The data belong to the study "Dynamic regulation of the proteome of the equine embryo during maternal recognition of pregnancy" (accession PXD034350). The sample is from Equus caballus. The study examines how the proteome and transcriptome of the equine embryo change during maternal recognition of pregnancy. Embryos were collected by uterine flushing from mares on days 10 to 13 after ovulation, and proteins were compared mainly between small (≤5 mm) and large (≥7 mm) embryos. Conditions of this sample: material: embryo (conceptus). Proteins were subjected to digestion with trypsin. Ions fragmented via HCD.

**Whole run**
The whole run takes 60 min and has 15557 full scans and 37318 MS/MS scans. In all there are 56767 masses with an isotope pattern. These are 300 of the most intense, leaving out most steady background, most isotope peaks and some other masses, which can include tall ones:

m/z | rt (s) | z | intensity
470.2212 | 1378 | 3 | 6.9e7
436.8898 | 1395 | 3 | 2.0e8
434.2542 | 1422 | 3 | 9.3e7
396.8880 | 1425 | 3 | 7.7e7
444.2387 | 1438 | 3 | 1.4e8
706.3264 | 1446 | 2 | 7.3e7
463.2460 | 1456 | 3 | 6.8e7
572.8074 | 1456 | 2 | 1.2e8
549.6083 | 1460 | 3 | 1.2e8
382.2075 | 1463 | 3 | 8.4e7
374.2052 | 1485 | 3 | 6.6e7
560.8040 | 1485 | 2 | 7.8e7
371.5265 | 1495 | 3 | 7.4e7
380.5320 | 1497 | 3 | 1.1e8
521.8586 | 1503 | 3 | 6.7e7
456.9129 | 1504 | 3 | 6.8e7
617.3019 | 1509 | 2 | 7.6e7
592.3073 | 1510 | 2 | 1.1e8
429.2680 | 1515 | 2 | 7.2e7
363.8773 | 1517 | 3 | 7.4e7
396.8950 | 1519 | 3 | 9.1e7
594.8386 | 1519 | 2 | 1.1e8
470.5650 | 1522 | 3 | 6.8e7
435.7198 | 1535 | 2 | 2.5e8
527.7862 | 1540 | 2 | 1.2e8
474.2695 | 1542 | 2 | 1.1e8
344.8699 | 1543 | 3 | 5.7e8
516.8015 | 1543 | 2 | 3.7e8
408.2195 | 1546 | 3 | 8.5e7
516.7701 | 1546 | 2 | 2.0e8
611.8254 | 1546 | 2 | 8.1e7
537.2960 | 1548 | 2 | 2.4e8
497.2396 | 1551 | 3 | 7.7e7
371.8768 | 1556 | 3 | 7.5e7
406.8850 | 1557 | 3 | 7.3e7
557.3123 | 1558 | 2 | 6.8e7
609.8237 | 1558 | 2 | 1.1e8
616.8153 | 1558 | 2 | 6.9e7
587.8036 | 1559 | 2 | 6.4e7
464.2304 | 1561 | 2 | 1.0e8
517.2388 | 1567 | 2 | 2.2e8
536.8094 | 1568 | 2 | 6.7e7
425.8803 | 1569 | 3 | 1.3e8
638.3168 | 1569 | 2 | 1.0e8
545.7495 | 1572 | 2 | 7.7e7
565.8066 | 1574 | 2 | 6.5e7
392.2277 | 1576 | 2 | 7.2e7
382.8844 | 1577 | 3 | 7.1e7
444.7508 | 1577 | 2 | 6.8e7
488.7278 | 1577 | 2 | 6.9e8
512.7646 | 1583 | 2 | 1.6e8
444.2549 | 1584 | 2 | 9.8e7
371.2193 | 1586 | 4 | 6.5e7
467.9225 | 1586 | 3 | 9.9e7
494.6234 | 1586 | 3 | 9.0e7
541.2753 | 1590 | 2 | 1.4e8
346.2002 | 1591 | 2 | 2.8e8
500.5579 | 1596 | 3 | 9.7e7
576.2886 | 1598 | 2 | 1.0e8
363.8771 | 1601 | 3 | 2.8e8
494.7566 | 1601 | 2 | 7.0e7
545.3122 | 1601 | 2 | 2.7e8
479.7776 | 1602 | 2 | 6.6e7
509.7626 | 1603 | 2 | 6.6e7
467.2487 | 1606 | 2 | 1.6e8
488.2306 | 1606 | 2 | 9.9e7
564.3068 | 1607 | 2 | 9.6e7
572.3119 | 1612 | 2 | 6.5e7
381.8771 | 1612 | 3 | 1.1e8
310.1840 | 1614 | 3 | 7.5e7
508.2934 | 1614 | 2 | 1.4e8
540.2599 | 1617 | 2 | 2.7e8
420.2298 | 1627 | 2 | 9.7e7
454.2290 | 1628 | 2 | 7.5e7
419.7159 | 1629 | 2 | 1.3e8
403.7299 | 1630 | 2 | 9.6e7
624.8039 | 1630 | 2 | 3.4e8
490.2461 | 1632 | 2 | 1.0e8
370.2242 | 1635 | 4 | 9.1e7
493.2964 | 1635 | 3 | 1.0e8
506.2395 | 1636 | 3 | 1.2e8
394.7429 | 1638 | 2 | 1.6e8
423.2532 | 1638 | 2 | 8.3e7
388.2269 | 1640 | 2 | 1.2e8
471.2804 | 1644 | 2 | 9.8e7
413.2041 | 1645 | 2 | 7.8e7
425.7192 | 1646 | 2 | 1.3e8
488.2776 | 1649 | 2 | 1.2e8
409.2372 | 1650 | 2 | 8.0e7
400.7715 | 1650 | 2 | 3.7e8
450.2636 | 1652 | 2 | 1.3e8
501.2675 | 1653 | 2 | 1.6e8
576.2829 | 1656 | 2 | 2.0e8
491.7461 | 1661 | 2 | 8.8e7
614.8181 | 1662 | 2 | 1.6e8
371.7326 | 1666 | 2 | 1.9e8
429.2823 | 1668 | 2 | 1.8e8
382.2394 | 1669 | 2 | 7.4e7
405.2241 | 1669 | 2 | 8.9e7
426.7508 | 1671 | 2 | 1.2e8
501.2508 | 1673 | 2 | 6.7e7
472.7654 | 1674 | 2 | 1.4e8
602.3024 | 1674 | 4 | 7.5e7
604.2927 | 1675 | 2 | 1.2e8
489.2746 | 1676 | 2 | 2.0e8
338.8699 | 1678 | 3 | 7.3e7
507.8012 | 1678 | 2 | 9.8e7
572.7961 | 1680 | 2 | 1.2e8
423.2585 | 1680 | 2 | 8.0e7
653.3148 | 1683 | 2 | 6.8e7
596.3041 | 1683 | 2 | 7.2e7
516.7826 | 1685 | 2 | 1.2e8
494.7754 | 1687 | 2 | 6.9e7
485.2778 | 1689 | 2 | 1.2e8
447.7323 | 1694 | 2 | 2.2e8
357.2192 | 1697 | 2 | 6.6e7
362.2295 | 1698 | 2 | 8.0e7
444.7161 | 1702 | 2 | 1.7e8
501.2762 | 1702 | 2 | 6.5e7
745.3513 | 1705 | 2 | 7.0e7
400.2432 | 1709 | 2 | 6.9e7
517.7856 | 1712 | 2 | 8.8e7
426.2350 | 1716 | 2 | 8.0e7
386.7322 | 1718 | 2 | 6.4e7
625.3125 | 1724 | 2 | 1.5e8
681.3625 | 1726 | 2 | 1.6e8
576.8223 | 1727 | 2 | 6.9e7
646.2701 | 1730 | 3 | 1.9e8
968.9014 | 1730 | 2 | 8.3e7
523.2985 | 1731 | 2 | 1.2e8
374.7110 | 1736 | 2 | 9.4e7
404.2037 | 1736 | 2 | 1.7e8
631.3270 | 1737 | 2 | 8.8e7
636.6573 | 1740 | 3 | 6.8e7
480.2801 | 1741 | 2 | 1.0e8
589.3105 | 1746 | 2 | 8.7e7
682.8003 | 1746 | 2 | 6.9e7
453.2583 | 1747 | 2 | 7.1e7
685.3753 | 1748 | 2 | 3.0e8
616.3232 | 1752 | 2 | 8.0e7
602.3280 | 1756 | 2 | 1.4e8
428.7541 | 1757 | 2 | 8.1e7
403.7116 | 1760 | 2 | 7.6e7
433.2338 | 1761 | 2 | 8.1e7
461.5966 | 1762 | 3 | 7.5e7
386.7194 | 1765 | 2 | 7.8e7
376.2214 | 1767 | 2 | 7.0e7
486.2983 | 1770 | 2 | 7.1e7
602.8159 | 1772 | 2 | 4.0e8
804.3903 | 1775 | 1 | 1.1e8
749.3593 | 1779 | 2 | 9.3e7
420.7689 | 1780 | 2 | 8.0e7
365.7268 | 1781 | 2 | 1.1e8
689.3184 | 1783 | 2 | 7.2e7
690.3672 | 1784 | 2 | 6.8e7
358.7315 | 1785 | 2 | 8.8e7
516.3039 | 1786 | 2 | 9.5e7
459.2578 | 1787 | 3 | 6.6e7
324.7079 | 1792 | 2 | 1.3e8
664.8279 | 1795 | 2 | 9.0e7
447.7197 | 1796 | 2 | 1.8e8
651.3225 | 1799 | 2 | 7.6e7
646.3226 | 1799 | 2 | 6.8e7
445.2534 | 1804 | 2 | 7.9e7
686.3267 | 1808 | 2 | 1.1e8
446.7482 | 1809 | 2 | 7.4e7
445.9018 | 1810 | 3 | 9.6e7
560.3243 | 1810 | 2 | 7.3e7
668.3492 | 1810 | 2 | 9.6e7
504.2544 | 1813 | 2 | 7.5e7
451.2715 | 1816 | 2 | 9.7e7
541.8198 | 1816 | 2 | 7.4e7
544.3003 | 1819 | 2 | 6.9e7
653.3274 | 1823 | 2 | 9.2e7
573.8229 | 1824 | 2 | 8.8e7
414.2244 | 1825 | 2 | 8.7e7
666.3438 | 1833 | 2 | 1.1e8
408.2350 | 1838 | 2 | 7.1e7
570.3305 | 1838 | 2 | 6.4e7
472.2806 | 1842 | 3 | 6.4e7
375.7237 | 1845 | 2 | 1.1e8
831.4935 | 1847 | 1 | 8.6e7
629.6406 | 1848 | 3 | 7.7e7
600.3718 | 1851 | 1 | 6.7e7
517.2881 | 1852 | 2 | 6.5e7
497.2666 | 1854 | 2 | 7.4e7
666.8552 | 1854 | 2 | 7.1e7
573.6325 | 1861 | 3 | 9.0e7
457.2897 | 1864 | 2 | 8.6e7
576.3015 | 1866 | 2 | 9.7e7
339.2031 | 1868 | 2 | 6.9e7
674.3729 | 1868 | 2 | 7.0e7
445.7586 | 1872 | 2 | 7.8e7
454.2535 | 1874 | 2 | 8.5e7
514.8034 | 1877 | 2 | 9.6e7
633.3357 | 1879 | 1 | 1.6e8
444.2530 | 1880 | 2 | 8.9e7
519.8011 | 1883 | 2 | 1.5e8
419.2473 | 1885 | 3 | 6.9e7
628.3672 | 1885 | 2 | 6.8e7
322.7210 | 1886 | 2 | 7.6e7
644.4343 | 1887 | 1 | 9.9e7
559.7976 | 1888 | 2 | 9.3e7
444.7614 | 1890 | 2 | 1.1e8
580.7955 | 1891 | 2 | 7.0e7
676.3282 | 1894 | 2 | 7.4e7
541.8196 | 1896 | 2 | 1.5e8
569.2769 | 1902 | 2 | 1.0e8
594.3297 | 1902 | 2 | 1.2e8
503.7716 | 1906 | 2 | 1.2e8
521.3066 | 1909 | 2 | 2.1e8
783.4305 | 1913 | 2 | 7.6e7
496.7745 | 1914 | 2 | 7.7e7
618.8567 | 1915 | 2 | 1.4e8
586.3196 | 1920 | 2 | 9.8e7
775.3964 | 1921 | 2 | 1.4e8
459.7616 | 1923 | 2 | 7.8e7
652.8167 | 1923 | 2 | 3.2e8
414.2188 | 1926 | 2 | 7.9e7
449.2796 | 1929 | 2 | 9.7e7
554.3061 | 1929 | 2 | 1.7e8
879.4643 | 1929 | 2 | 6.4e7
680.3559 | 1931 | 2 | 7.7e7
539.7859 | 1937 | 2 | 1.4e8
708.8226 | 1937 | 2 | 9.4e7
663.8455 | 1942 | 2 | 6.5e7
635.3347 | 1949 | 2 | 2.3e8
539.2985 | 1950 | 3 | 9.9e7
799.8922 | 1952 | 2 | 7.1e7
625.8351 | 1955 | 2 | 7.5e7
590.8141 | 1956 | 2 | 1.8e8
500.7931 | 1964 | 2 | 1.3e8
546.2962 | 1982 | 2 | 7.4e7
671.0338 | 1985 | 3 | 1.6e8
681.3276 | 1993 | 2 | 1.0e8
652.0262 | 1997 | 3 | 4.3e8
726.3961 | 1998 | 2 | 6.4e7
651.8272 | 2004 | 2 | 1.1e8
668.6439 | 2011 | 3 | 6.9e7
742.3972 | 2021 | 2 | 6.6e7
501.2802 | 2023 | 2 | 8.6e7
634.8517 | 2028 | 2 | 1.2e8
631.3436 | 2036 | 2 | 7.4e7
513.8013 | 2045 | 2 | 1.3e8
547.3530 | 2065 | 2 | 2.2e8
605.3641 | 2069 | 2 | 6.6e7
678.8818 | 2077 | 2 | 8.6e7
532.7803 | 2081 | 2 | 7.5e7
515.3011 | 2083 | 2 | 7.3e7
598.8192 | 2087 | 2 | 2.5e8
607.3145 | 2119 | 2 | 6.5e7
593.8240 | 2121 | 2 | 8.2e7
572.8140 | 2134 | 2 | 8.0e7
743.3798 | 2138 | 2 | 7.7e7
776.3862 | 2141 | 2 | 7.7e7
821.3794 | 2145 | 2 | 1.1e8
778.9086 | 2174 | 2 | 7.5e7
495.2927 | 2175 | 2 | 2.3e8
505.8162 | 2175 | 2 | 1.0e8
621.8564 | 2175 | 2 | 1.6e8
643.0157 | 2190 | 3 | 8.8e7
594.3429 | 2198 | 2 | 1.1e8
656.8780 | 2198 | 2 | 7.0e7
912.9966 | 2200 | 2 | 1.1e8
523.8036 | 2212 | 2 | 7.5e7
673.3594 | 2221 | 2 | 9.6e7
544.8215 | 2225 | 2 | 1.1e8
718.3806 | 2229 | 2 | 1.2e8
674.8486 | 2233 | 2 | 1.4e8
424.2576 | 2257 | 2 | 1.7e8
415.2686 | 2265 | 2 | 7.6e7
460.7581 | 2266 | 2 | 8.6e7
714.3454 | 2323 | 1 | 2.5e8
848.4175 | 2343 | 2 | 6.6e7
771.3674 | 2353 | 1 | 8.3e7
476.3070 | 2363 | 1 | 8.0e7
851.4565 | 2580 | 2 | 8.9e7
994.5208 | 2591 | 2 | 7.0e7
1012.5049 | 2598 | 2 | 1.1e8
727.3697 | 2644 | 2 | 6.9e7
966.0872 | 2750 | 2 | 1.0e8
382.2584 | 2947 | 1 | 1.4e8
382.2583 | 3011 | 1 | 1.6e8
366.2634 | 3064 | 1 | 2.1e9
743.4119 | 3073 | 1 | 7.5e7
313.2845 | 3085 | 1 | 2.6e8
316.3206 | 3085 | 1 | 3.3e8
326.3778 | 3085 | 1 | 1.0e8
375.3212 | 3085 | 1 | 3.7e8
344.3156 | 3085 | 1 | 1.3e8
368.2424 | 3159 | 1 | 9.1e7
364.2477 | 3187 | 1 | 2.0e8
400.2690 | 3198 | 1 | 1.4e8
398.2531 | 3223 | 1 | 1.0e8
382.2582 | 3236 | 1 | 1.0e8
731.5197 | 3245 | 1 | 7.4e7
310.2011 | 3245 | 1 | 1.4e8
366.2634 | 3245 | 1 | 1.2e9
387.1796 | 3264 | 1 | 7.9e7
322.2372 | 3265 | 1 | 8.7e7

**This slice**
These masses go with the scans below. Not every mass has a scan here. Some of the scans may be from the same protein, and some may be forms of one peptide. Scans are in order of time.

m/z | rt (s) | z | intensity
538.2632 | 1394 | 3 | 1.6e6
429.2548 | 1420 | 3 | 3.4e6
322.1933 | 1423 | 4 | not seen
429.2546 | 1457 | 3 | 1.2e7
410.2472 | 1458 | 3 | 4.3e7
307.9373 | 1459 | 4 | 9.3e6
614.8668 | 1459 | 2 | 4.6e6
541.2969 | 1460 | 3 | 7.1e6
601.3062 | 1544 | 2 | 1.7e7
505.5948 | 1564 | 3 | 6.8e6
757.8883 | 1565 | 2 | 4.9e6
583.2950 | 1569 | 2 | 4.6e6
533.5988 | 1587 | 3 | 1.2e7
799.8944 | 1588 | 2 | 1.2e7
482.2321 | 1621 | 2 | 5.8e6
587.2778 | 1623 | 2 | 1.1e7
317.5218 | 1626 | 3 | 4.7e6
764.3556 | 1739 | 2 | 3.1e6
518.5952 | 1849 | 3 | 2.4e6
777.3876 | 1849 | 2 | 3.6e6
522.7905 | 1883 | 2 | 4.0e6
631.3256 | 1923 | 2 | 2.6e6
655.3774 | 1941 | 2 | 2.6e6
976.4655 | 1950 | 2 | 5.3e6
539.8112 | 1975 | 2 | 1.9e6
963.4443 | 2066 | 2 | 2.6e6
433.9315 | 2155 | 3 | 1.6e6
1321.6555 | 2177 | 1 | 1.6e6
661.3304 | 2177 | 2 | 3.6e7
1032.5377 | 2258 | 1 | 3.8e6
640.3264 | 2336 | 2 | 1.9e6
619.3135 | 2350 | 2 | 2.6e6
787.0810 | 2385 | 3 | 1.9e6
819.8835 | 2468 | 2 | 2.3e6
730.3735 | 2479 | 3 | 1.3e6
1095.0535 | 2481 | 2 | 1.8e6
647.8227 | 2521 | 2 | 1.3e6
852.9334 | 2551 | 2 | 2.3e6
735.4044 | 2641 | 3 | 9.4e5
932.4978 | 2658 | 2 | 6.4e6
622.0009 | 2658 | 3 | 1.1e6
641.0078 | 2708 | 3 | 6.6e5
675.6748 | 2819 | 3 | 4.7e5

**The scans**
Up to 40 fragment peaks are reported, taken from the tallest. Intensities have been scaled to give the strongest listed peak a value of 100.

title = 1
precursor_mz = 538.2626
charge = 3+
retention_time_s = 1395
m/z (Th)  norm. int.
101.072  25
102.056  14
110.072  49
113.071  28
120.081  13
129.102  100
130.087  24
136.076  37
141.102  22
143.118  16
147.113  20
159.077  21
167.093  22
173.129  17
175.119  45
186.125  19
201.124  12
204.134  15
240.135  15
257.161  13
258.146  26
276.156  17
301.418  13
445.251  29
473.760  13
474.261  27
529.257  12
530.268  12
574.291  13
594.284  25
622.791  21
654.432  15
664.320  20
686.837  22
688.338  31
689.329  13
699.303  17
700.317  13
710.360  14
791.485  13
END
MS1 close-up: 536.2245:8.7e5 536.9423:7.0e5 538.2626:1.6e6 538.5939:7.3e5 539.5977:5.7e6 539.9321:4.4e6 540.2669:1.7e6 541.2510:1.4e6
Fragment assignments: 101.07 Q immonium, 102.06 E immonium, 175.12 y1+, 257.16 a2+, 445.25 y4+, 574.29 y5+, 688.34 y6+, 710.36 b6+
Proposed sequence: (cam)-NLRPGDSQNEAQAR
Conf.: 0.20
Alternative assignments: NLRPGD(cam)SQNEAQAR, probability 0.15

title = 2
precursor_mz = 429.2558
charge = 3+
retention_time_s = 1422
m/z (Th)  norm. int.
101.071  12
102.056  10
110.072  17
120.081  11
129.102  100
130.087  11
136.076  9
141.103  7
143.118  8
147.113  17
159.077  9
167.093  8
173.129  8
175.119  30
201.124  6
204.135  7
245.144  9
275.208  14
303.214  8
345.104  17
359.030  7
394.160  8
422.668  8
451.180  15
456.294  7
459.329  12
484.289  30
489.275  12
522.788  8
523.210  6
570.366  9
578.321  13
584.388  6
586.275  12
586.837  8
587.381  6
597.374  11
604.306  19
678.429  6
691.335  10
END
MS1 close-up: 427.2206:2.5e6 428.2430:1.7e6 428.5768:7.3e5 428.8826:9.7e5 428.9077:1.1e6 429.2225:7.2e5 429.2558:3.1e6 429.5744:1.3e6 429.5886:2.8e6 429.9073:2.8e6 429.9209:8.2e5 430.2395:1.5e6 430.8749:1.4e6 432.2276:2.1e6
Fragment assignments: 101.07 Q immonium, 129.10 y1-H2O+, 130.09 y1-NH3+, 141.10 b3-H2O++, 147.11 y1+, 275.21 y2+, 345.10 int. GDD(cam), 459.33 y4+, 522.79 y9++, 570.37 y5-NH3+, 578.32 y10-NH3++, 586.84 y10++, 587.38 y5+
Proposed sequence: LKGDD(cam)LQAIKK
Conf.: 0.35
Alternative assignments: LKGD(cam)DLQAIKK, probability 0.35

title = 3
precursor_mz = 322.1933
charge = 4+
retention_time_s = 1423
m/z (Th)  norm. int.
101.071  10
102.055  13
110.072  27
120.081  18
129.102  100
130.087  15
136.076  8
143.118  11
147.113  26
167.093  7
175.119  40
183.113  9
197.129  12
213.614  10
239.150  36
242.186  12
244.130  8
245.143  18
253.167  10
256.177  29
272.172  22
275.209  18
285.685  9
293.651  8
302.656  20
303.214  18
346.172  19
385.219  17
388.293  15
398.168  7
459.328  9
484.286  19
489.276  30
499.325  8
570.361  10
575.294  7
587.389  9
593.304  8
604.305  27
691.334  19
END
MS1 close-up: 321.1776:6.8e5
Fragment assignments: no ion series assigned
Proposed sequence: unassigned

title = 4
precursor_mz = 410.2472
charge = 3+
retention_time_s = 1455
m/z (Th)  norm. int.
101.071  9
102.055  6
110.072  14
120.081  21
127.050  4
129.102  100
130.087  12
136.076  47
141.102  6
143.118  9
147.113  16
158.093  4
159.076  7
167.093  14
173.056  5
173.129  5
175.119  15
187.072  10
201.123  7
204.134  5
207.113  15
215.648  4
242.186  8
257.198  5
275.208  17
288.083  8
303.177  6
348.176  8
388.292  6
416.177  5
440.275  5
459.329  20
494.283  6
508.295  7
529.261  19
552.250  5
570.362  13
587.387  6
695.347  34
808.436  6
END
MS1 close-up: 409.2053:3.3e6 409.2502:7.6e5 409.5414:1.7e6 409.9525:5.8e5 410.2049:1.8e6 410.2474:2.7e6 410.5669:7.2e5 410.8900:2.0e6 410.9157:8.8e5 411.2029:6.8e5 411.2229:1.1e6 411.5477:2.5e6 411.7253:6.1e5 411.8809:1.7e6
Fragment assignments: 101.07 Q immonium, 129.10 y1-H2O+, 130.09 y1-NH3+, 141.10 b3-H2O++, 147.11 y1+, 242.19 b2+, 257.20 y2-H2O+, 275.21 y2+, 288.08 int. GDD, 388.29 y3+, 416.18 int. KGDD, 459.33 y4+, 529.26 b5+, 570.36 y5-NH3+, 587.39 y5+
Proposed sequence: LKGDDLQAIKK
Conf.: 0.99

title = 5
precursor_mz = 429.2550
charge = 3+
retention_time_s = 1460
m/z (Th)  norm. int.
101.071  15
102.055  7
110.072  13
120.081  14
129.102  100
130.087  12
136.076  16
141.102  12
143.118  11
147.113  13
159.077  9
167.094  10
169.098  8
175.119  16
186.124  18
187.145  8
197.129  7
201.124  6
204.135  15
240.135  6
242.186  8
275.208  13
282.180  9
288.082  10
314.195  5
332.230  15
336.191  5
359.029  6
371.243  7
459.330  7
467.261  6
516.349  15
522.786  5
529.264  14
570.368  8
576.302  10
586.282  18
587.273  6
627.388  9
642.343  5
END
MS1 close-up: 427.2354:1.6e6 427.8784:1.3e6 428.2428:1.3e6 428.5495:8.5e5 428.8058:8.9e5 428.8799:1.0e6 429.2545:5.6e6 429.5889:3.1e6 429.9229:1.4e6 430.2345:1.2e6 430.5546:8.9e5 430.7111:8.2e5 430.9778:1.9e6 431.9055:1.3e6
Fragment assignments: 101.07 Q immonium, 129.10 y1-H2O+, 130.09 y1-NH3+, 141.10 b3-H2O++, 147.11 y1+, 242.19 b2+, 282.18 b3-NH3+, 288.08 int. GDD, 314.20 y5-NH3++, 332.23 y2+, 516.35 y4+, 522.79 y9++, 529.26 b5+, 627.39 y5-NH3+, 642.34 b6+
Proposed sequence: LKGDDLQAIK(cam)K
Conf.: 0.35
Alternative assignments: LKGDD(cam)LQAIKK, probability 0.20; LKGD(cam)DLQAIKK, probability 0.20

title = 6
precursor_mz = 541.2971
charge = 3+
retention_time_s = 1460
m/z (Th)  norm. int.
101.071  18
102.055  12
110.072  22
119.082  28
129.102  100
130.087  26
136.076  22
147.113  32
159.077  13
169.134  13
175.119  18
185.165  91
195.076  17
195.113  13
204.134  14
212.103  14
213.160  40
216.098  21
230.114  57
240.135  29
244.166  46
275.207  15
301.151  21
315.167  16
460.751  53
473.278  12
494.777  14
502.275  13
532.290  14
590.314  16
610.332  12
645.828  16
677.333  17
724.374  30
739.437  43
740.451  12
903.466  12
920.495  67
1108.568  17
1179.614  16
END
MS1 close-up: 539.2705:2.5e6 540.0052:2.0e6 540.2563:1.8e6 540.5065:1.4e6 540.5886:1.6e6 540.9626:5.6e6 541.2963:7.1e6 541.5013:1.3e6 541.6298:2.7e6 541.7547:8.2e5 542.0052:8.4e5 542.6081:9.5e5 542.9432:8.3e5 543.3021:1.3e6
Fragment assignments: 101.07 Q immonium, 110.07 H immonium, 129.10 y1-H2O+, 130.09 y1-NH3+, 147.11 y1+, 159.08 int. AS, 185.17 a2+, 212.10 int. TQ-H2O, 213.16 b2+, 230.11 int. TQ, 244.17 y2+, 301.15 int. TQA, 460.75 y8++, 473.28 y4+, 502.28 y9-H2O++, 590.31 y11++, 610.33 y5+, 645.83 y12-NH3++, 677.33 int. PVNHTQ, 724.37 y6+, 903.47 y8-NH3+, 920.50 y8+, 1108.57 y10+, 1179.61 y11+
Proposed sequence: VLTQASTPVNHTQPK picked at isotope +1
Conf.: 0.99

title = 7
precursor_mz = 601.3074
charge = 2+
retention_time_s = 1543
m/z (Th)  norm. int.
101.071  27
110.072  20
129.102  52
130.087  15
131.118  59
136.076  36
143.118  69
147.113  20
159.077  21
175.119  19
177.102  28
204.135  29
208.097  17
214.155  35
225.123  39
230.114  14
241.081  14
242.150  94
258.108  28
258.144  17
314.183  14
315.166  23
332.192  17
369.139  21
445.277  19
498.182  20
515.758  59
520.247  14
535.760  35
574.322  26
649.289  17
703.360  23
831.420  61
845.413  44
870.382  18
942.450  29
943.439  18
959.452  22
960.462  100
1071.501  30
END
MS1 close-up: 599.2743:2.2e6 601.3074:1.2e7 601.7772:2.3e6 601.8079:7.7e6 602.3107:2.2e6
Fragment assignments: no ion series assigned
Proposed sequence: no reliable match

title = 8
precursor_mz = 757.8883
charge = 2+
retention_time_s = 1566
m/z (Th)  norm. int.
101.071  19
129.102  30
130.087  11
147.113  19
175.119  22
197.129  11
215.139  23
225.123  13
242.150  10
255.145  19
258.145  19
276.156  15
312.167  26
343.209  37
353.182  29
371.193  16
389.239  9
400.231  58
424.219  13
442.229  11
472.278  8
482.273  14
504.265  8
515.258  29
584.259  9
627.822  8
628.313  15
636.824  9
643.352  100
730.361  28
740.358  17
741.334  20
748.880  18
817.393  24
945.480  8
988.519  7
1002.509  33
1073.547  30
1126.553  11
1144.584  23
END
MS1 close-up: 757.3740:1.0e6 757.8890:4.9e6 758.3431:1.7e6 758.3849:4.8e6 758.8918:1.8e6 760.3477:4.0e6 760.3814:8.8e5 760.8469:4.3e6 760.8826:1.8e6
Fragment assignments: 101.07 Q immonium, 129.10 y1-H2O+, 130.09 y1-NH3+, 147.11 y1+, 215.14 a2+, 225.12 b2-H2O+, 242.15 int. LQ, 258.15 y2-H2O+, 276.16 y2+, 353.18 b3-H2O+, 371.19 b3+, 389.24 y3+, 424.22 b4-H2O+, 442.23 b4+, 504.27 y4+, 584.26 int. PEDIE, 627.82 y12-H2O++, 628.31 y12-NH3++, 636.82 y12++, 730.36 y6+, 748.88 prec-H2O++, 817.39 y7+, 945.48 y8+, 1002.51 y9+, 1073.55 y10+, 1144.58 y11+
Proposed sequence: ELQAAGKSPEDIEK
Conf.: 0.99

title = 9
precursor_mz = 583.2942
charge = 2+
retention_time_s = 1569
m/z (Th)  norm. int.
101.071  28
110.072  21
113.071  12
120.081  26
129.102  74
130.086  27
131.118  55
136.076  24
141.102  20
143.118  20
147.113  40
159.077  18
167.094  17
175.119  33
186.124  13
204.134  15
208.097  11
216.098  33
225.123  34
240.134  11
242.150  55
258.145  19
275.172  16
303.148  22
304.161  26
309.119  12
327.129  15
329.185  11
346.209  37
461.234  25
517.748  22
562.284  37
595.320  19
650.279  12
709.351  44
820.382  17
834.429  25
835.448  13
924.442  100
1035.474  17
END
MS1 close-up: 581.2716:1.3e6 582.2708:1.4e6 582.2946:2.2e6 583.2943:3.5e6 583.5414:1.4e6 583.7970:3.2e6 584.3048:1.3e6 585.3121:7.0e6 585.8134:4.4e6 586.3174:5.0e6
Fragment assignments: 101.07 Q immonium, 120.08 F immonium, 129.10 y1-H2O+, 130.09 y1-NH3+, 147.11 y1+, 216.10 int. QS, 225.12 b2-NH3+, 242.15 b2+, 258.15 y2-NH3+, 275.17 y2+, 329.19 b3+, 346.21 y3+, 461.23 y4+, 517.75 y9-H2O++, 562.28 y5+, 709.35 y6+, 820.38 b7+, 924.44 y8+, 1035.47 y9-NH3+
Proposed sequence: IQSQFTDAQK
Conf.: 0.99

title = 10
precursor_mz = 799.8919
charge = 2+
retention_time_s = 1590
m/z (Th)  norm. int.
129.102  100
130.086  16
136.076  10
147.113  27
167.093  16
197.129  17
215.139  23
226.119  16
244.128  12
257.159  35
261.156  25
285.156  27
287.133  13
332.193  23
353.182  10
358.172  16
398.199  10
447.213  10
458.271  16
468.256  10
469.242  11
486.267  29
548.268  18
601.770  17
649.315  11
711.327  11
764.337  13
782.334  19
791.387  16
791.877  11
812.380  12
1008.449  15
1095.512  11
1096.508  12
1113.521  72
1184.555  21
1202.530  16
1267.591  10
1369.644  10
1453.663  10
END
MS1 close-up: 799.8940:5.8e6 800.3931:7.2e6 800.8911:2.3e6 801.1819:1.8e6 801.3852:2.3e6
Fragment assignments: 129.10 y1-H2O+, 130.09 y1-NH3+, 136.08 Y immonium, 147.11 y1+, 226.12 int. APG, 244.13 y2-NH3+, 261.16 y2+, 287.13 int. TGQ, 332.19 y3+, 358.17 int. TGQA, 398.20 b4-NH3+, 458.27 a5+, 468.26 b5-H2O+, 469.24 b5-NH3+, 486.27 b5+, 548.27 y5+, 711.33 y6+, 791.39 prec-NH3++, 812.38 y7+, 1095.51 y10-H2O+, 1096.51 y10-H2O+ iso1, 1113.52 y10+, 1184.56 y11+, 1267.59 b12+, 1369.64 y13+, 1453.66 y14-NH3+
Proposed sequence: KTGQAPGFTYTDANK
Conf.: 0.99

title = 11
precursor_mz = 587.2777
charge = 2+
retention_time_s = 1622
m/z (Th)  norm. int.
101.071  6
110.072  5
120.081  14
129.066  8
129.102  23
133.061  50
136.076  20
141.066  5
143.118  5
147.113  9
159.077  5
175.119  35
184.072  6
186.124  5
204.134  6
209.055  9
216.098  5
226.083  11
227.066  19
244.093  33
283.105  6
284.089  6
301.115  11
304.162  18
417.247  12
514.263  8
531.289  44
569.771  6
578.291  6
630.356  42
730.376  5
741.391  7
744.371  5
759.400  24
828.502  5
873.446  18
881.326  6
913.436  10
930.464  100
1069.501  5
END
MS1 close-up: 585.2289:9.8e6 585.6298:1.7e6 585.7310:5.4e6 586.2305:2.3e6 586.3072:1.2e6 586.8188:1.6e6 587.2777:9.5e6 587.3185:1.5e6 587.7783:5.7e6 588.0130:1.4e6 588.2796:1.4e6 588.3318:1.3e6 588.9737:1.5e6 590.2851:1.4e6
Fragment assignments: 101.07 Q immonium, 175.12 y1+, 216.10 a2+, 226.08 b2-H2O+, 227.07 b2-NH3+, 244.09 b2+, 283.11 b3-H2O+, 284.09 b3-NH3+, 301.12 b3+, 304.16 y2+, 417.25 y3+, 514.26 y4-NH3+, 531.29 y4+, 630.36 y5+, 741.39 y6-H2O+, 759.40 y6+, 873.45 y7+, 913.44 y8-NH3+, 930.46 y8+
Proposed sequence: DQGNEVNIER
Conf.: 0.99

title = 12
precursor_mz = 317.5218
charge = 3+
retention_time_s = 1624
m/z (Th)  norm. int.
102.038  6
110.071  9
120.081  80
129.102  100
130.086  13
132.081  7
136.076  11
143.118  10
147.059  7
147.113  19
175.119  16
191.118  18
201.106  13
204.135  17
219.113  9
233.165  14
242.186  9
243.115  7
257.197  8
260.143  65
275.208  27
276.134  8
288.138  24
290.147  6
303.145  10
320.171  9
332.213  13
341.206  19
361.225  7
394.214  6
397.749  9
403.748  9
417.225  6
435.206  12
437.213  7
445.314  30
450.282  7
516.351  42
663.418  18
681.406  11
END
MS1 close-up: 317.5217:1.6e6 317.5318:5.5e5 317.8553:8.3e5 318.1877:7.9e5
Fragment assignments: 120.08 F immonium, 129.10 y1-H2O+, 130.09 y1-NH3+, 147.06 a1+, 147.11 y1+, 191.12 int. FA-CO, 219.11 int. FA, 242.19 int. IK, 257.20 y2-H2O+, 260.14 a2+, 275.21 y2+, 276.13 int. FAG, 288.14 b2+, 332.21 y6++, 394.21 b7-NH3++, 435.21 b3+, 445.31 y4+, 516.35 y5+, 663.42 y6+
Proposed sequence: (carb)-MIFAGIKK
Conf.: 0.80

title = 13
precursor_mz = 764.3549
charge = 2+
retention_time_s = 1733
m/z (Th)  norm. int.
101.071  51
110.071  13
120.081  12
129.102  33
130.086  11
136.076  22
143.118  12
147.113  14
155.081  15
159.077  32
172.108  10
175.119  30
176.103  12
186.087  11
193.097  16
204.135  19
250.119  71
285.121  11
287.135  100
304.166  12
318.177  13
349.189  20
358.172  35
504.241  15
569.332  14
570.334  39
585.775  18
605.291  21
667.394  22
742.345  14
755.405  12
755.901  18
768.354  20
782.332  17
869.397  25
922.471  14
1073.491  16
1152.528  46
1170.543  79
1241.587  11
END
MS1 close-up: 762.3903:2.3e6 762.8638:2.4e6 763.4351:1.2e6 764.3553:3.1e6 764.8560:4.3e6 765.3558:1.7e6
Fragment assignments: 101.07 Q immonium, 120.08 F immonium, 129.10 y1-H2O+, 130.09 y1-NH3+, 136.08 Y immonium, 147.11 y1+, 155.08 int. PG, 159.08 b2+, 186.09 int. GQ, 287.14 b3+, 358.17 b4+, 504.24 y4+, 585.78 y10++, 605.29 y5+, 742.35 b8-H2O+, 768.35 y6+, 869.40 y7+, 1073.49 y9+, 1152.53 y10-H2O+, 1170.54 y10+, 1241.59 y11+
Proposed sequence: TGQAPGFTYTD(cam)ANK
Conf.: 0.55

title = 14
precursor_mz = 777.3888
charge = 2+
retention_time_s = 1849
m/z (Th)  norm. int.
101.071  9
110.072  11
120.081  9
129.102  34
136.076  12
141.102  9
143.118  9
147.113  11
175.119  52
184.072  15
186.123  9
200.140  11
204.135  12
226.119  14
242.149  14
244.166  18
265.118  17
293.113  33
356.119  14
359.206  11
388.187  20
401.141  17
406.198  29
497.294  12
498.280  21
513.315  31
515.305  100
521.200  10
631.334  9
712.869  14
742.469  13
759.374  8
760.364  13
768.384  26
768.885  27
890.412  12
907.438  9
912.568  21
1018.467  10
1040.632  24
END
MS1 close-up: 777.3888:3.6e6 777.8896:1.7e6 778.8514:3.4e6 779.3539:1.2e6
Fragment assignments: 101.07 Q immonium, 136.08 Y immonium, 175.12 y1+, 242.15 int. LQ, 265.12 a2+, 293.11 b2+, 388.19 b3-H2O+, 406.20 b3+, 497.29 y4-H2O+, 498.28 y4-NH3+, 515.31 y4+, 521.20 int. QYND, 631.33 y10++, 712.87 y11++, 768.38 prec-H2O++, 768.89 prec-H2O++ iso1, 890.41 y7-NH3+, 907.44 y7+, 1018.47 y8-NH3+
Proposed sequence: EYLLQYNDPSRR
Conf.: 0.99

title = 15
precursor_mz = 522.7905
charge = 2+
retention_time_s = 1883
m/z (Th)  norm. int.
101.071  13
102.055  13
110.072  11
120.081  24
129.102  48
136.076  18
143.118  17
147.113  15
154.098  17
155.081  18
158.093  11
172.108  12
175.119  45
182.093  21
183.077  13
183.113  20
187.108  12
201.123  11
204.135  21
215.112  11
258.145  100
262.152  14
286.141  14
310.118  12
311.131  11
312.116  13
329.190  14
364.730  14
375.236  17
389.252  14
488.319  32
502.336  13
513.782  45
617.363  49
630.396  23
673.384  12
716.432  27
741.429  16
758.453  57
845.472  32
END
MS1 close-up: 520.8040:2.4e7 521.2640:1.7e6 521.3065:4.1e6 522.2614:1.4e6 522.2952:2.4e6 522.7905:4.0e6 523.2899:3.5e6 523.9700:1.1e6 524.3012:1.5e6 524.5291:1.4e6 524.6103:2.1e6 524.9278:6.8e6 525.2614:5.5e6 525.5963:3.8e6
Fragment assignments: 101.07 a1+, 102.06 E immonium, 158.09 y1-NH3+, 172.11 a2+, 175.12 y1+, 182.09 b2-H2O+, 183.08 b2-NH3+, 262.15 y2+, 312.12 b3-NH3+, 375.24 y3+, 488.32 y4+, 513.78 prec-H2O++, 617.36 y5+, 716.43 y6+, 845.47 y7+
Proposed sequence: QAEVELLSR
Conf.: 0.99

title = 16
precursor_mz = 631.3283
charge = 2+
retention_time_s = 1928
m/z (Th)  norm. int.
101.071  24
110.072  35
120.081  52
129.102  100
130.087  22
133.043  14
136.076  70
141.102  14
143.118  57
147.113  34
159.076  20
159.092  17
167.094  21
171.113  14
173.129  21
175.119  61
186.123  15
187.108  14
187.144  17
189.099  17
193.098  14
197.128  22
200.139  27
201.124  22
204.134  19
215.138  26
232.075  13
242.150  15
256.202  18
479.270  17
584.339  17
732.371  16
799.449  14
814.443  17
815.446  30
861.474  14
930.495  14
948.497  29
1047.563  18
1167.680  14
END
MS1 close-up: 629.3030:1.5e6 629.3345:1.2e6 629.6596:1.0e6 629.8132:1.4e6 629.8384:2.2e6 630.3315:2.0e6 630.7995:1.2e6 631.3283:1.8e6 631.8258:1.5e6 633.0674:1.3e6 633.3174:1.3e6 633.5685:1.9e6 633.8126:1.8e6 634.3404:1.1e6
Fragment assignments: no ion series assigned
Proposed sequence: not identified

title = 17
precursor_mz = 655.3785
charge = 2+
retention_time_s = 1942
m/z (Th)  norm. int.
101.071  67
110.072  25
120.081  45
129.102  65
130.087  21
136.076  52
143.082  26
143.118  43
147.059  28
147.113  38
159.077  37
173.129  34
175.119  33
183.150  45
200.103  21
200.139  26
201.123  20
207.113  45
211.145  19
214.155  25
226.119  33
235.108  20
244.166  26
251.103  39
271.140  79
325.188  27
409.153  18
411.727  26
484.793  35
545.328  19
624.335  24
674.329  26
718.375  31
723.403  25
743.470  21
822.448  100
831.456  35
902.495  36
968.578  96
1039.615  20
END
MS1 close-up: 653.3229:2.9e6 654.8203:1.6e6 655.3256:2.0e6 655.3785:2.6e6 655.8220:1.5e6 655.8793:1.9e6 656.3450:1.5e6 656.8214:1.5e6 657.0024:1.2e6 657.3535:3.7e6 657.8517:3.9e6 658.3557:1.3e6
Fragment assignments: 101.07 Q immonium, 129.10 y1-H2O+, 130.09 y1-NH3+, 143.08 b2+, 147.11 y1+, 271.14 b3+, 325.19 int. PQV, 484.79 y9++, 545.33 y5+, 624.34 int. PQVVAE, 743.47 y7+, 968.58 y9+, 1039.62 y10+
Proposed sequence: AAQAPQVVAEVVK
Conf.: 0.99

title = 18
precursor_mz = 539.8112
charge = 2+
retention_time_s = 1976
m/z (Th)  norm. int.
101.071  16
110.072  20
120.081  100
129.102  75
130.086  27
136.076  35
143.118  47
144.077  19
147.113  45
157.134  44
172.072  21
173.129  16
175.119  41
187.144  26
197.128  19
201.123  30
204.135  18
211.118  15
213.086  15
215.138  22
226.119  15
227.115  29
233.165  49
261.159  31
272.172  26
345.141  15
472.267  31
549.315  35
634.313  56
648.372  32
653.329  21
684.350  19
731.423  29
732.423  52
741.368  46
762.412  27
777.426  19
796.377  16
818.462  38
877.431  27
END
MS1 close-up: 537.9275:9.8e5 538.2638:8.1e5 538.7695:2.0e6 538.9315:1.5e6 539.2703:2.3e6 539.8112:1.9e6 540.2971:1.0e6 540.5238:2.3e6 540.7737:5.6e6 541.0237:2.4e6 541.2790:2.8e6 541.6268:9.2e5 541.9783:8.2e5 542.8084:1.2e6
Fragment assignments: 101.07 Q immonium, 120.08 F immonium, 129.10 y1-H2O+, 130.09 y1-NH3+, 147.11 y1+, 233.17 a2+, 261.16 b2+, 345.14 int. SQE, 731.42 y6+, 818.46 y7+
Proposed sequence: IFSQEILTK
Conf.: 0.90
Probable second peptide in the scan: ARPFPDGLAEDIDKGEVSSR (4+, m/z 540.52): 175.12 y1+, 472.27 b4+, 634.31 y6+, 684.35 b6+, 741.37 b7+, 762.41 y7+, 877.43 y8+

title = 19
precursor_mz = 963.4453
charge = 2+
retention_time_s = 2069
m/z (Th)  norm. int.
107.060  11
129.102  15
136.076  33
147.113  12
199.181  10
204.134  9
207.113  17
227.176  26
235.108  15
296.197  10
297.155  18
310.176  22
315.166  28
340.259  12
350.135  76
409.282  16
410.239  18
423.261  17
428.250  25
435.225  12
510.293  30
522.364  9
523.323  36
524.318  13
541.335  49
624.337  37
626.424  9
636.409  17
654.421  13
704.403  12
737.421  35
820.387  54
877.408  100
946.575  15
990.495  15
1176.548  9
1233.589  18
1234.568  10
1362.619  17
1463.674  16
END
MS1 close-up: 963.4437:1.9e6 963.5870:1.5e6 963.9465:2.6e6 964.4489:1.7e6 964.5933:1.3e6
Fragment assignments: 129.10 y1-H2O+, 136.08 Y immonium, 147.11 y1+, 207.11 a2+, 235.11 b2+, 350.14 b3+, 877.41 y7+, 990.50 y8+, 1233.59 y10+, 1362.62 y11+, 1463.67 y12+
Proposed sequence: YADLTEDQLPSC(cam)E(cam)SLK
Conf.: 0.65

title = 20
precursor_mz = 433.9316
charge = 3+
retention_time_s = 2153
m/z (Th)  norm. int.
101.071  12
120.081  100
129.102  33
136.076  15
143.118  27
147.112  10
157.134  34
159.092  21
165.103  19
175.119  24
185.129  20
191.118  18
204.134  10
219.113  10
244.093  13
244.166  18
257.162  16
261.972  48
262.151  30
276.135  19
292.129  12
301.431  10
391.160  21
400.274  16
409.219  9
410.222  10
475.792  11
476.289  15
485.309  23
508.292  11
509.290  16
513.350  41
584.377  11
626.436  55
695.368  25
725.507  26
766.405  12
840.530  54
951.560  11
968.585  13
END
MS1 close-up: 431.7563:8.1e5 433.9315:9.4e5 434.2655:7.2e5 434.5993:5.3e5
Fragment assignments: 101.07 Q immonium, 120.08 F immonium, 129.10 y1-H2O+, 147.11 y1+, 157.13 a2+, 185.13 b2+, 191.12 int. AF-CO, 219.11 int. AF, 244.09 int. QD, 244.17 y2+, 276.14 int. FQ, 391.16 int. FQD, 475.79 y8-H2O++, 476.29 y8-NH3++, 513.35 y4+, 626.44 y5+, 725.51 y6+, 840.53 y7+, 951.56 y8-NH3+, 968.59 y8+
Proposed sequence: LAFQDVLLRPK
Conf.: 0.99

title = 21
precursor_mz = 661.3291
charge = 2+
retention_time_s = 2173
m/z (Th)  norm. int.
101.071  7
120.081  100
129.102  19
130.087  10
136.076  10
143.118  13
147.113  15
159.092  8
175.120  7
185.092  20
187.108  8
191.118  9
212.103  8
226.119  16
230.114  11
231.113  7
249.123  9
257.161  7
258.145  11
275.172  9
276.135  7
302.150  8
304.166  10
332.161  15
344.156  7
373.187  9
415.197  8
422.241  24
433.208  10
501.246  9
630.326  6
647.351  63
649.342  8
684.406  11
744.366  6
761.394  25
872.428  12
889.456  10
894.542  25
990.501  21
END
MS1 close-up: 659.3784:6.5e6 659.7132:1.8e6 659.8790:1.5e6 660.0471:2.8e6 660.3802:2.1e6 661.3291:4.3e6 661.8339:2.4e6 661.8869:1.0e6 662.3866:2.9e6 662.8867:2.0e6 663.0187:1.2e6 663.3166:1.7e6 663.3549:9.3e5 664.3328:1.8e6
Fragment assignments: 101.07 Q immonium, 120.08 F immonium, 129.10 y1-H2O+, 130.09 y1-NH3+, 147.11 y1+, 185.09 b2+, 212.10 int. NP, 226.12 int. PQ, 230.11 int. TQ, 231.11 int. FT-H2O, 249.12 int. FT, 257.16 y2-H2O+, 258.15 y2-NH3+, 275.17 y2+, 276.14 int. QF, 304.17 a3+, 332.16 b3+, 344.16 int. TQN, 373.19 int. PQF, 415.20 b4-H2O+, 422.24 y3+, 433.21 b4+, 501.25 int. PQFQ, 630.33 y5-NH3+, 647.35 y5+, 744.37 y6-NH3+, 761.39 y6+, 872.43 y7-NH3+, 889.46 y7+, 990.50 y8+
Proposed sequence: (ac)-AAFTQNPQFQK
Conf.: 0.99

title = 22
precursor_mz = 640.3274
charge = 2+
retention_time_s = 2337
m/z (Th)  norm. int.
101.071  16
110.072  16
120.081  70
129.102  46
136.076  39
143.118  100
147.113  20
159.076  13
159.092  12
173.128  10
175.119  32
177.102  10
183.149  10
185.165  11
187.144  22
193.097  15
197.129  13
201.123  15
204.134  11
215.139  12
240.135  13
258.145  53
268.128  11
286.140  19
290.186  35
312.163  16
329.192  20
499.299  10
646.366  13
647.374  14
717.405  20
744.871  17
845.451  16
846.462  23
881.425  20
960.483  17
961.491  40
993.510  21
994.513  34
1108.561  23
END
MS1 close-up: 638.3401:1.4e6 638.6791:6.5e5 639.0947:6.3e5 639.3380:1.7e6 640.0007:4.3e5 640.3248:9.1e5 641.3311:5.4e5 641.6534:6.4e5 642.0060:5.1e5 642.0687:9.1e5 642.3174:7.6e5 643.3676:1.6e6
Fragment assignments: no ion series assigned
Proposed sequence: unidentified

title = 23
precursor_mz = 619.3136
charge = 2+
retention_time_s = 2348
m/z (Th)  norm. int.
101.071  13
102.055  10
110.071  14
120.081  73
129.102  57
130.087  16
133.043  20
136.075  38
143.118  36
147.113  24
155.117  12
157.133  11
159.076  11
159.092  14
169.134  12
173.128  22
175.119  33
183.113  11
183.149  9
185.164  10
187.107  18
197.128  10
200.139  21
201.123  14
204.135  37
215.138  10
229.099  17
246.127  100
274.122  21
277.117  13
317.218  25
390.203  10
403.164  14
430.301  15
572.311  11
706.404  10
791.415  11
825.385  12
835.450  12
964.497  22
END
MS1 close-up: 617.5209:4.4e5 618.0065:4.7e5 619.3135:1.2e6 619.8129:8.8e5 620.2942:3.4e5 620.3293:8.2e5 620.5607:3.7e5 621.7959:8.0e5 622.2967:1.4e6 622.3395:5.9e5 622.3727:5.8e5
Fragment assignments: 102.06 E immonium, 120.08 F immonium, 129.10 y1-H2O+, 130.09 y1-NH3+, 133.04 a1+, 147.11 y1+, 187.11 y2-NH3+, 204.14 y2+, 246.13 a2+, 274.12 b2+, 277.12 int. EF, 317.22 y3+, 390.20 int. FEL, 403.16 b3+, 430.30 y4+, 835.45 y7+, 964.50 y8+
Proposed sequence: C(cam)LEEFELLGK
Conf.: 0.99

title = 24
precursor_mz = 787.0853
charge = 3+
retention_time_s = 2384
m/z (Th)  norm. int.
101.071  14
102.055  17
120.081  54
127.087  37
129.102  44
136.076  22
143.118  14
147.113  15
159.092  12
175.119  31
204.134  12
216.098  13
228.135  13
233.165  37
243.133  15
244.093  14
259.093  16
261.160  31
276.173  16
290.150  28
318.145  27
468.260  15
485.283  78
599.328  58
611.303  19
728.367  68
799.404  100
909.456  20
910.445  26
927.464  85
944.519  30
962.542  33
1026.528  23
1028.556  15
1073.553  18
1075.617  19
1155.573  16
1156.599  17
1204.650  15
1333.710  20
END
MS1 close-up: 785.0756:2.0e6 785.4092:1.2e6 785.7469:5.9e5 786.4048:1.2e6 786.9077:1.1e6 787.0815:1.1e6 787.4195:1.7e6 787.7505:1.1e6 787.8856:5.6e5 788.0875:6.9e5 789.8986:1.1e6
Fragment assignments: 101.07 Q immonium, 102.06 E immonium, 120.08 F immonium, 175.12 y1+, 216.10 int. EN-CO, 228.14 int. VQ, 233.17 a2+, 243.13 int. LE, 244.09 int. EN, 259.09 int. EE, 261.16 b2+, 276.17 int. FK, 468.26 y4-NH3+, 485.28 y4+, 599.33 y5+, 728.37 y6+, 799.40 y7+, 909.46 y8-H2O+, 910.45 y8-NH3+, 927.46 y8+, 944.52 b8-H2O+, 962.54 b8+, 1026.53 y9+, 1075.62 b9+, 1155.57 y10+, 1204.65 b10+, 1333.71 b11+
Proposed sequence: LFFKPDLTLEEVQAENPNVR
Conf.: 0.99

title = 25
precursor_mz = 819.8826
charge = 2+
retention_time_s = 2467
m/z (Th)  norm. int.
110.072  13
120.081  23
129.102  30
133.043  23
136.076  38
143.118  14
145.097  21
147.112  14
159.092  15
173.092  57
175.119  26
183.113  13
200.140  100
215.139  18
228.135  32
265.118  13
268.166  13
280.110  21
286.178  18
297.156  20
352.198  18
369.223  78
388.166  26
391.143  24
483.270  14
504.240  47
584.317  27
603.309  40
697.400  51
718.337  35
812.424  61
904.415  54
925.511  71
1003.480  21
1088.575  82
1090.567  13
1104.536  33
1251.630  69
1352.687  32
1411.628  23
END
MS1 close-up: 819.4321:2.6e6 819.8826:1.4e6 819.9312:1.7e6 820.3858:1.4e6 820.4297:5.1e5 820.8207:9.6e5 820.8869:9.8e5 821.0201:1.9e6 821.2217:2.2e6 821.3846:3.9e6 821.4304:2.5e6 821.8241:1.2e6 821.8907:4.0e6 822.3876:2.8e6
Fragment assignments: 120.08 F immonium, 129.10 y1-H2O+, 133.04 C(cam) immonium, 147.11 y1+, 159.09 W immonium, 200.14 a2+, 228.14 b2+, 388.17 b3+, 504.24 y5+, 603.31 y6+, 718.34 y7+, 904.42 y8+, 1003.48 y9+, 1104.54 y10+, 1411.63 y12+
Proposed sequence: NIC(cam)FTVWDVGGQDK
Conf.: 0.99

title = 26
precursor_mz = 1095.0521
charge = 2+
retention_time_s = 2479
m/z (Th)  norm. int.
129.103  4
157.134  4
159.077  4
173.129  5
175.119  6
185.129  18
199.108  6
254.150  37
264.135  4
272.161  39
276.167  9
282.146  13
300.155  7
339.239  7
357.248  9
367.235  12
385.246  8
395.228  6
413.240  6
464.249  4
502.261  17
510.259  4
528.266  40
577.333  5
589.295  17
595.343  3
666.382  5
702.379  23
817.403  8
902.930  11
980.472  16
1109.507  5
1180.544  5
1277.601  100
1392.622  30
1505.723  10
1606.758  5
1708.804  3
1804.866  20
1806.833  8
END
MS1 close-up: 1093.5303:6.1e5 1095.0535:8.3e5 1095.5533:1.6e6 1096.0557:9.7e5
Fragment assignments: 157.13 a2+, 159.08 int. AS, 175.12 y1+, 185.13 b2+, 199.11 int. PT, 254.15 b3-H2O+, 272.16 b3+, 276.17 y2+, 282.15 int. PTT-H2O, 300.16 int. PTT, 357.25 a4+, 367.24 b4-H2O+, 385.25 b4+, 413.24 int. LPTT, 502.26 y4+, 528.27 int. PTTLD, 589.30 y5+, 666.38 b7-H2O+, 702.38 y6+, 817.40 y7+, 902.93 y16++, 980.47 y8+, 1109.51 y9+, 1180.54 y10+, 1277.60 y11+, 1392.62 y12+, 1505.72 y13+, 1606.76 y14+, 1804.87 y16+
Proposed sequence: LASLPTTLDPAEYDISPETR
Conf.: 0.99

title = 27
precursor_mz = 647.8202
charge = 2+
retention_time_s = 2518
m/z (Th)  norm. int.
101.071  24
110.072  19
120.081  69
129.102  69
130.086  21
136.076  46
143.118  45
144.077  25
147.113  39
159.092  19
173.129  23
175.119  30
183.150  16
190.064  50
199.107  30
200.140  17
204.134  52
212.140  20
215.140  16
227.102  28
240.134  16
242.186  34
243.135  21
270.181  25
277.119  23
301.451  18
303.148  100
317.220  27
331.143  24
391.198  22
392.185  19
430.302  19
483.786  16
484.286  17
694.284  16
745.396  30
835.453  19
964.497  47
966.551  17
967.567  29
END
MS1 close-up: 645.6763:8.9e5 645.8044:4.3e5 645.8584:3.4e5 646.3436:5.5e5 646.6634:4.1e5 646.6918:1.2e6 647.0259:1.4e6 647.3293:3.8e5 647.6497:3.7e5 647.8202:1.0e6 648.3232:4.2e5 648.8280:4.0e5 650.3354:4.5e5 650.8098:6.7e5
Relative to scan 23, the neutral mass is about 57.01 Da heavier. Shared peaks include scan 23's y1+, y2+, y3+, y4+, y7+ and y8+. Shifted by that mass: scan 23's b2+ to 331.14.
Fragment assignments: 120.08 F immonium, 129.10 y1-H2O+, 130.09 y1-NH3+, 147.11 y1+, 190.06 a1+, 204.13 y2+, 303.15 a2+, 317.22 y3+, 331.14 b2+, 430.30 y4+, 835.45 y7+, 964.50 y8+
Proposed sequence: (cam)-C(cam)LEEFELLGK
Conf.: 0.65

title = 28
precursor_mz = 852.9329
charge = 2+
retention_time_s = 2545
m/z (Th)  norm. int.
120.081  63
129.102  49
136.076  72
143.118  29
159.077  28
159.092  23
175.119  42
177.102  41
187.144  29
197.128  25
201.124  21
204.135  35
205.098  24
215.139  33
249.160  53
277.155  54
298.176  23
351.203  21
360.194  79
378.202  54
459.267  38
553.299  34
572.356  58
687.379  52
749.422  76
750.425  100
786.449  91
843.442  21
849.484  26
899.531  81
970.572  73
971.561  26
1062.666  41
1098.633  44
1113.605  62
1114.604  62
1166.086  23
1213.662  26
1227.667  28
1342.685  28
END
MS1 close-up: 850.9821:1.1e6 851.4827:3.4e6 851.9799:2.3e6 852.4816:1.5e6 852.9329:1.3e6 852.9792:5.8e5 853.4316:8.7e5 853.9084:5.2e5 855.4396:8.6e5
Fragment assignments: 120.08 F immonium, 159.08 int. GT, 175.12 y1+, 177.10 a2+, 205.10 b2+, 360.19 y3+, 459.27 y4+, 572.36 y5+, 687.38 y6+, 786.45 y7+, 899.53 y8+, 970.57 y9+, 1098.63 y10+, 1227.67 y11+, 1342.69 y12+
Proposed sequence: GFGTDEQAIVDIVANR
Conf.: 0.99

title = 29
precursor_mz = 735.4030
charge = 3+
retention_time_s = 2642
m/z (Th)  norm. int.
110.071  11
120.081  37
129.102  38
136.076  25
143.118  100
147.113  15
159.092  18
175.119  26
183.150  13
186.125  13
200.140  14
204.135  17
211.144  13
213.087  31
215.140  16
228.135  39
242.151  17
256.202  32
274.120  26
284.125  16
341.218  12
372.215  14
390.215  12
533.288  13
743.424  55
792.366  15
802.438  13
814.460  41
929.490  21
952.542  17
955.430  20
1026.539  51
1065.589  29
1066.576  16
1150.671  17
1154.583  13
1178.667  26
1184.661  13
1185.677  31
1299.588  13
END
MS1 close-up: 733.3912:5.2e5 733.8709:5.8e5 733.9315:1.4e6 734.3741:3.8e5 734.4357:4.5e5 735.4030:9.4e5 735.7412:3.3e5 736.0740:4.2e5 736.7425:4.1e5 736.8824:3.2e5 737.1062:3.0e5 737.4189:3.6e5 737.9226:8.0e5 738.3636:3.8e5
Fragment assignments: 159.09 W immonium, 175.12 y1+, 274.12 a2+, 284.13 int. PDA, 372.22 y6++, 533.29 y4+, 743.42 y6+, 814.46 y7+, 929.49 y8+, 1026.54 y9+, 1065.59 b9+, 1150.67 a10+, 1178.67 b10+
Proposed sequence: DWAQVRPLVLPDAPLVC(cam)VR
Conf.: 0.90

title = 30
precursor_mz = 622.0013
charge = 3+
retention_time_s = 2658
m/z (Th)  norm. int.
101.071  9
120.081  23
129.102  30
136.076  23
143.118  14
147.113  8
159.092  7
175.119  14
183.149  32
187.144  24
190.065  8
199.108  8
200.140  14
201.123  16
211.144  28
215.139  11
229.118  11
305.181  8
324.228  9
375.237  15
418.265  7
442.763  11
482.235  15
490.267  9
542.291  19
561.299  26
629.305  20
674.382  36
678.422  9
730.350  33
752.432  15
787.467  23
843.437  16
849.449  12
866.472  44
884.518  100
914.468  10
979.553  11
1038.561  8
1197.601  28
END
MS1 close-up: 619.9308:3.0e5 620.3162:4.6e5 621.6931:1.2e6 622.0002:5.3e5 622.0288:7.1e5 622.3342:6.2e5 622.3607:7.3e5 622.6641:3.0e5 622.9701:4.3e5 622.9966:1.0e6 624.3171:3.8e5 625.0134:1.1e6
Fragment assignments: 120.08 F immonium, 129.10 y1-H2O+, 147.11 y1+, 187.14 a2+, 201.12 y4-NH3++, 215.14 b2+, 305.18 y3+, 418.27 y4+, 678.42 y6+, 1038.56 y9+
Proposed sequence: TLASLNPESC(cam)LFIIASK
Conf.: 0.90
Probable second peptide in the scan: KEGGLGPLNIPLLADVTR (3+, m/z 621.69): 175.12 y1+, 375.24 y3+, 542.29 b6+, 561.30 y5+, 674.38 y6+, 752.43 b8+, 787.47 y7+, 866.47 b9+, 884.52 y8+, 979.55 b10+

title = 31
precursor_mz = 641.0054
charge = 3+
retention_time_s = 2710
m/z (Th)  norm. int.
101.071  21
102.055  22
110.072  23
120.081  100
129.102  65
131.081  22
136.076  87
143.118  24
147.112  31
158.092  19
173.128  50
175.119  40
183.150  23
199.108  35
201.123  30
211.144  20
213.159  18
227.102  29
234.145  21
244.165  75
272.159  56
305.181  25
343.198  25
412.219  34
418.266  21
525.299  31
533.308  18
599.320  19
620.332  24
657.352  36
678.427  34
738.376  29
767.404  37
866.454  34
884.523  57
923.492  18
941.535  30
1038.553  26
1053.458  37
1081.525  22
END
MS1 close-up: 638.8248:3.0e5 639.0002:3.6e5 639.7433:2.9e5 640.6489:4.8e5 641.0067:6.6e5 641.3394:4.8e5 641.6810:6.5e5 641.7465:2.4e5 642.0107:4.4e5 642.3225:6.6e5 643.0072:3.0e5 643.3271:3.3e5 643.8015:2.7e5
Compared with scan 30, this peptide measures about 57.01 Da heavier. The peaks in common include that scan's y1+, y3+, y4+, y6+ and y9+. Shifted by that mass: that scan's b2+ to 272.16.
Fragment assignments: 102.06 E immonium, 120.08 F immonium, 129.10 y1-H2O+, 131.08 a1+, 147.11 y1+, 199.11 int. PE-CO, 201.12 y4-NH3++, 227.10 int. PE, 234.15 y2+, 244.17 a2+, 272.16 b2+, 305.18 y3+, 343.20 b3+, 412.22 b4-H2O+, 418.27 y4+, 525.30 b5-H2O+, 657.35 b6+, 678.43 y6+, 1038.55 y9+
Proposed sequence: (cam)-TLASLNPESC(cam)LFIIASK
Conf.: 0.65

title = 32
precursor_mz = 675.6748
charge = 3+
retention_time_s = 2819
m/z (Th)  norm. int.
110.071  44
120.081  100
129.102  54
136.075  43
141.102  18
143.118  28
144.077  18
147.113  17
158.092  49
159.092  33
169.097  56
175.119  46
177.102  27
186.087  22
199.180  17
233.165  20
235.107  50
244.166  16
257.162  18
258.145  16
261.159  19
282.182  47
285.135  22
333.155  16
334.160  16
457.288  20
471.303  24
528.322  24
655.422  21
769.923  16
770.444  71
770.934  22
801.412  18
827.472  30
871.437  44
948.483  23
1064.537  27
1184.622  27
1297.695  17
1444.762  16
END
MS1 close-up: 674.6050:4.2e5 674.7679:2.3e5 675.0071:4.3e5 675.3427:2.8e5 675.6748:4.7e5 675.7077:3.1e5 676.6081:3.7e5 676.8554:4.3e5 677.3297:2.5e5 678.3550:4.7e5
Fragment assignments: 120.08 F immonium, 129.10 y1-H2O+, 147.11 y1+, 235.11 a2+, 457.29 y4+, 801.41 y8+, 948.48 y9+
Proposed sequence: DFGC(cam)ALLANLFASEGRPGK picked at isotope +2
Conf.: 0.60

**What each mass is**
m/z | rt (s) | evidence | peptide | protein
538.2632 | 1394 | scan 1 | (cam)-NLRPGDSQNEAQAR (only a guess) | IRGQ, if the peptide is right
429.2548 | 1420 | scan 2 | LKGDD(cam)LQAIKK (only a guess) | HNRNPC, if the peptide is right
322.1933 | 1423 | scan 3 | unassigned | -
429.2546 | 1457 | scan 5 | LKGDDLQAIK(cam)K (only a guess) | HNRNPC, if the peptide is right
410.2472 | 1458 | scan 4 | LKGDDLQAIKK | HNRNPC
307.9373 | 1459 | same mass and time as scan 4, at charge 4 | LKGDDLQAIKK | HNRNPC
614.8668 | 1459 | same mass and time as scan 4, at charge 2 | LKGDDLQAIKK | HNRNPC
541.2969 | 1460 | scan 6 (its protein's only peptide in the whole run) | VLTQASTPVNHTQPK picked at isotope +1 | TMPRSS2 (rests on one peptide)
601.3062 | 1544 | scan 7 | unassigned | -
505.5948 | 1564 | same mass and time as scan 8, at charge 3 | ELQAAGKSPEDIEK | GPI
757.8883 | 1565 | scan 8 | ELQAAGKSPEDIEK | GPI
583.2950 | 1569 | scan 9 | IQSQFTDAQK | DSP
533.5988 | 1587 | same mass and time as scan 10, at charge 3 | KTGQAPGFTYTDANK | CYCS
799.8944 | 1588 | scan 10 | KTGQAPGFTYTDANK | CYCS
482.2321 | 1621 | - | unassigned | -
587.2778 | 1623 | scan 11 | DQGNEVNIER | B4GALT4
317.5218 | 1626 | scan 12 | (carb)-MIFAGIKK (uncertain) | CYCS, if the peptide is right
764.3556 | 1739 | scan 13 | TGQAPGFTYTD(cam)ANK (uncertain) | CYCS, if the peptide is right
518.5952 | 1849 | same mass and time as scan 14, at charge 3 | EYLLQYNDPSRR | NDUFB4
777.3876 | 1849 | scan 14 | EYLLQYNDPSRR | NDUFB4
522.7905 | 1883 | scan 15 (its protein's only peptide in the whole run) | QAEVELLSR | CERS2 (rests on one peptide)
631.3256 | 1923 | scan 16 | unassigned | -
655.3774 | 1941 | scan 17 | AAQAPQVVAEVVK | DKC1
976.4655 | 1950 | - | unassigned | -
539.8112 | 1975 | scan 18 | IFSQEILTK | PCYOX1
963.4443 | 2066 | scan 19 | YADLTEDQLPSC(cam)E(cam)SLK (uncertain) | PGAM1, if the peptide is right
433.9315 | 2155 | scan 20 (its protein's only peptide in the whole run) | LAFQDVLLRPK | GMPR2 (rests on one peptide)
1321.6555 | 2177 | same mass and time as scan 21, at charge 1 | (ac)-AAFTQNPQFQK | GPI
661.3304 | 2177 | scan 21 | (ac)-AAFTQNPQFQK | GPI
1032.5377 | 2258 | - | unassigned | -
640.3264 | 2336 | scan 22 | unassigned | -
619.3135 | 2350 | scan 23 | C(cam)LEEFELLGK | EIF3C
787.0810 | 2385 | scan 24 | LFFKPDLTLEEVQAENPNVR | B4GALT4
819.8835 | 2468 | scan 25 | NIC(cam)FTVWDVGGQDK | ARF4
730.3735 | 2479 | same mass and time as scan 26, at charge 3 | LASLPTTLDPAEYDISPETR | NDUFB4
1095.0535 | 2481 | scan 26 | LASLPTTLDPAEYDISPETR | NDUFB4
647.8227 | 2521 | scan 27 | (cam)-C(cam)LEEFELLGK (uncertain) | EIF3C, if the peptide is right
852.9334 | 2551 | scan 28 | GFGTDEQAIVDIVANR | ANXA7
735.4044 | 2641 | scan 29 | DWAQVRPLVLPDAPLVC(cam)VR | IRGQ
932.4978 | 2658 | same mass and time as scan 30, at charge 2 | TLASLNPESC(cam)LFIIASK | GPI
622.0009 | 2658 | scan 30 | TLASLNPESC(cam)LFIIASK | GPI
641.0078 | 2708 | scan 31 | (cam)-TLASLNPESC(cam)LFIIASK (uncertain) | GPI, if the peptide is right
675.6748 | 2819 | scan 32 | DFGC(cam)ALLANLFASEGRPGK picked at isotope +2 (uncertain) | C11orf54, if the peptide is right

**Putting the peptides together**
- Scans 8, 21 and 30: 3 peptides of Glucose-6-phosphate isomerase (GPI, A0A9L0SXU9). These scans cover residues 90-100, 283-299 and 536-549 of its 646 residues. Scan 31 may belong here too.
- Scans 11 and 24: 2 peptides of Beta-1,4-galactosyltransferase (B4GALT4, A0A3Q2H9P1). These scans cover residues 90-109 and 292-301 of its 363 residues.
- Scans 14 and 26: 2 peptides of NADH dehydrogenase [ubiquinone] 1 beta subcomplex subunit 4 (NDUFB4, A0A5F5Q3R4). These scans cover residues 11-30 and 46-57 of its 139 residues.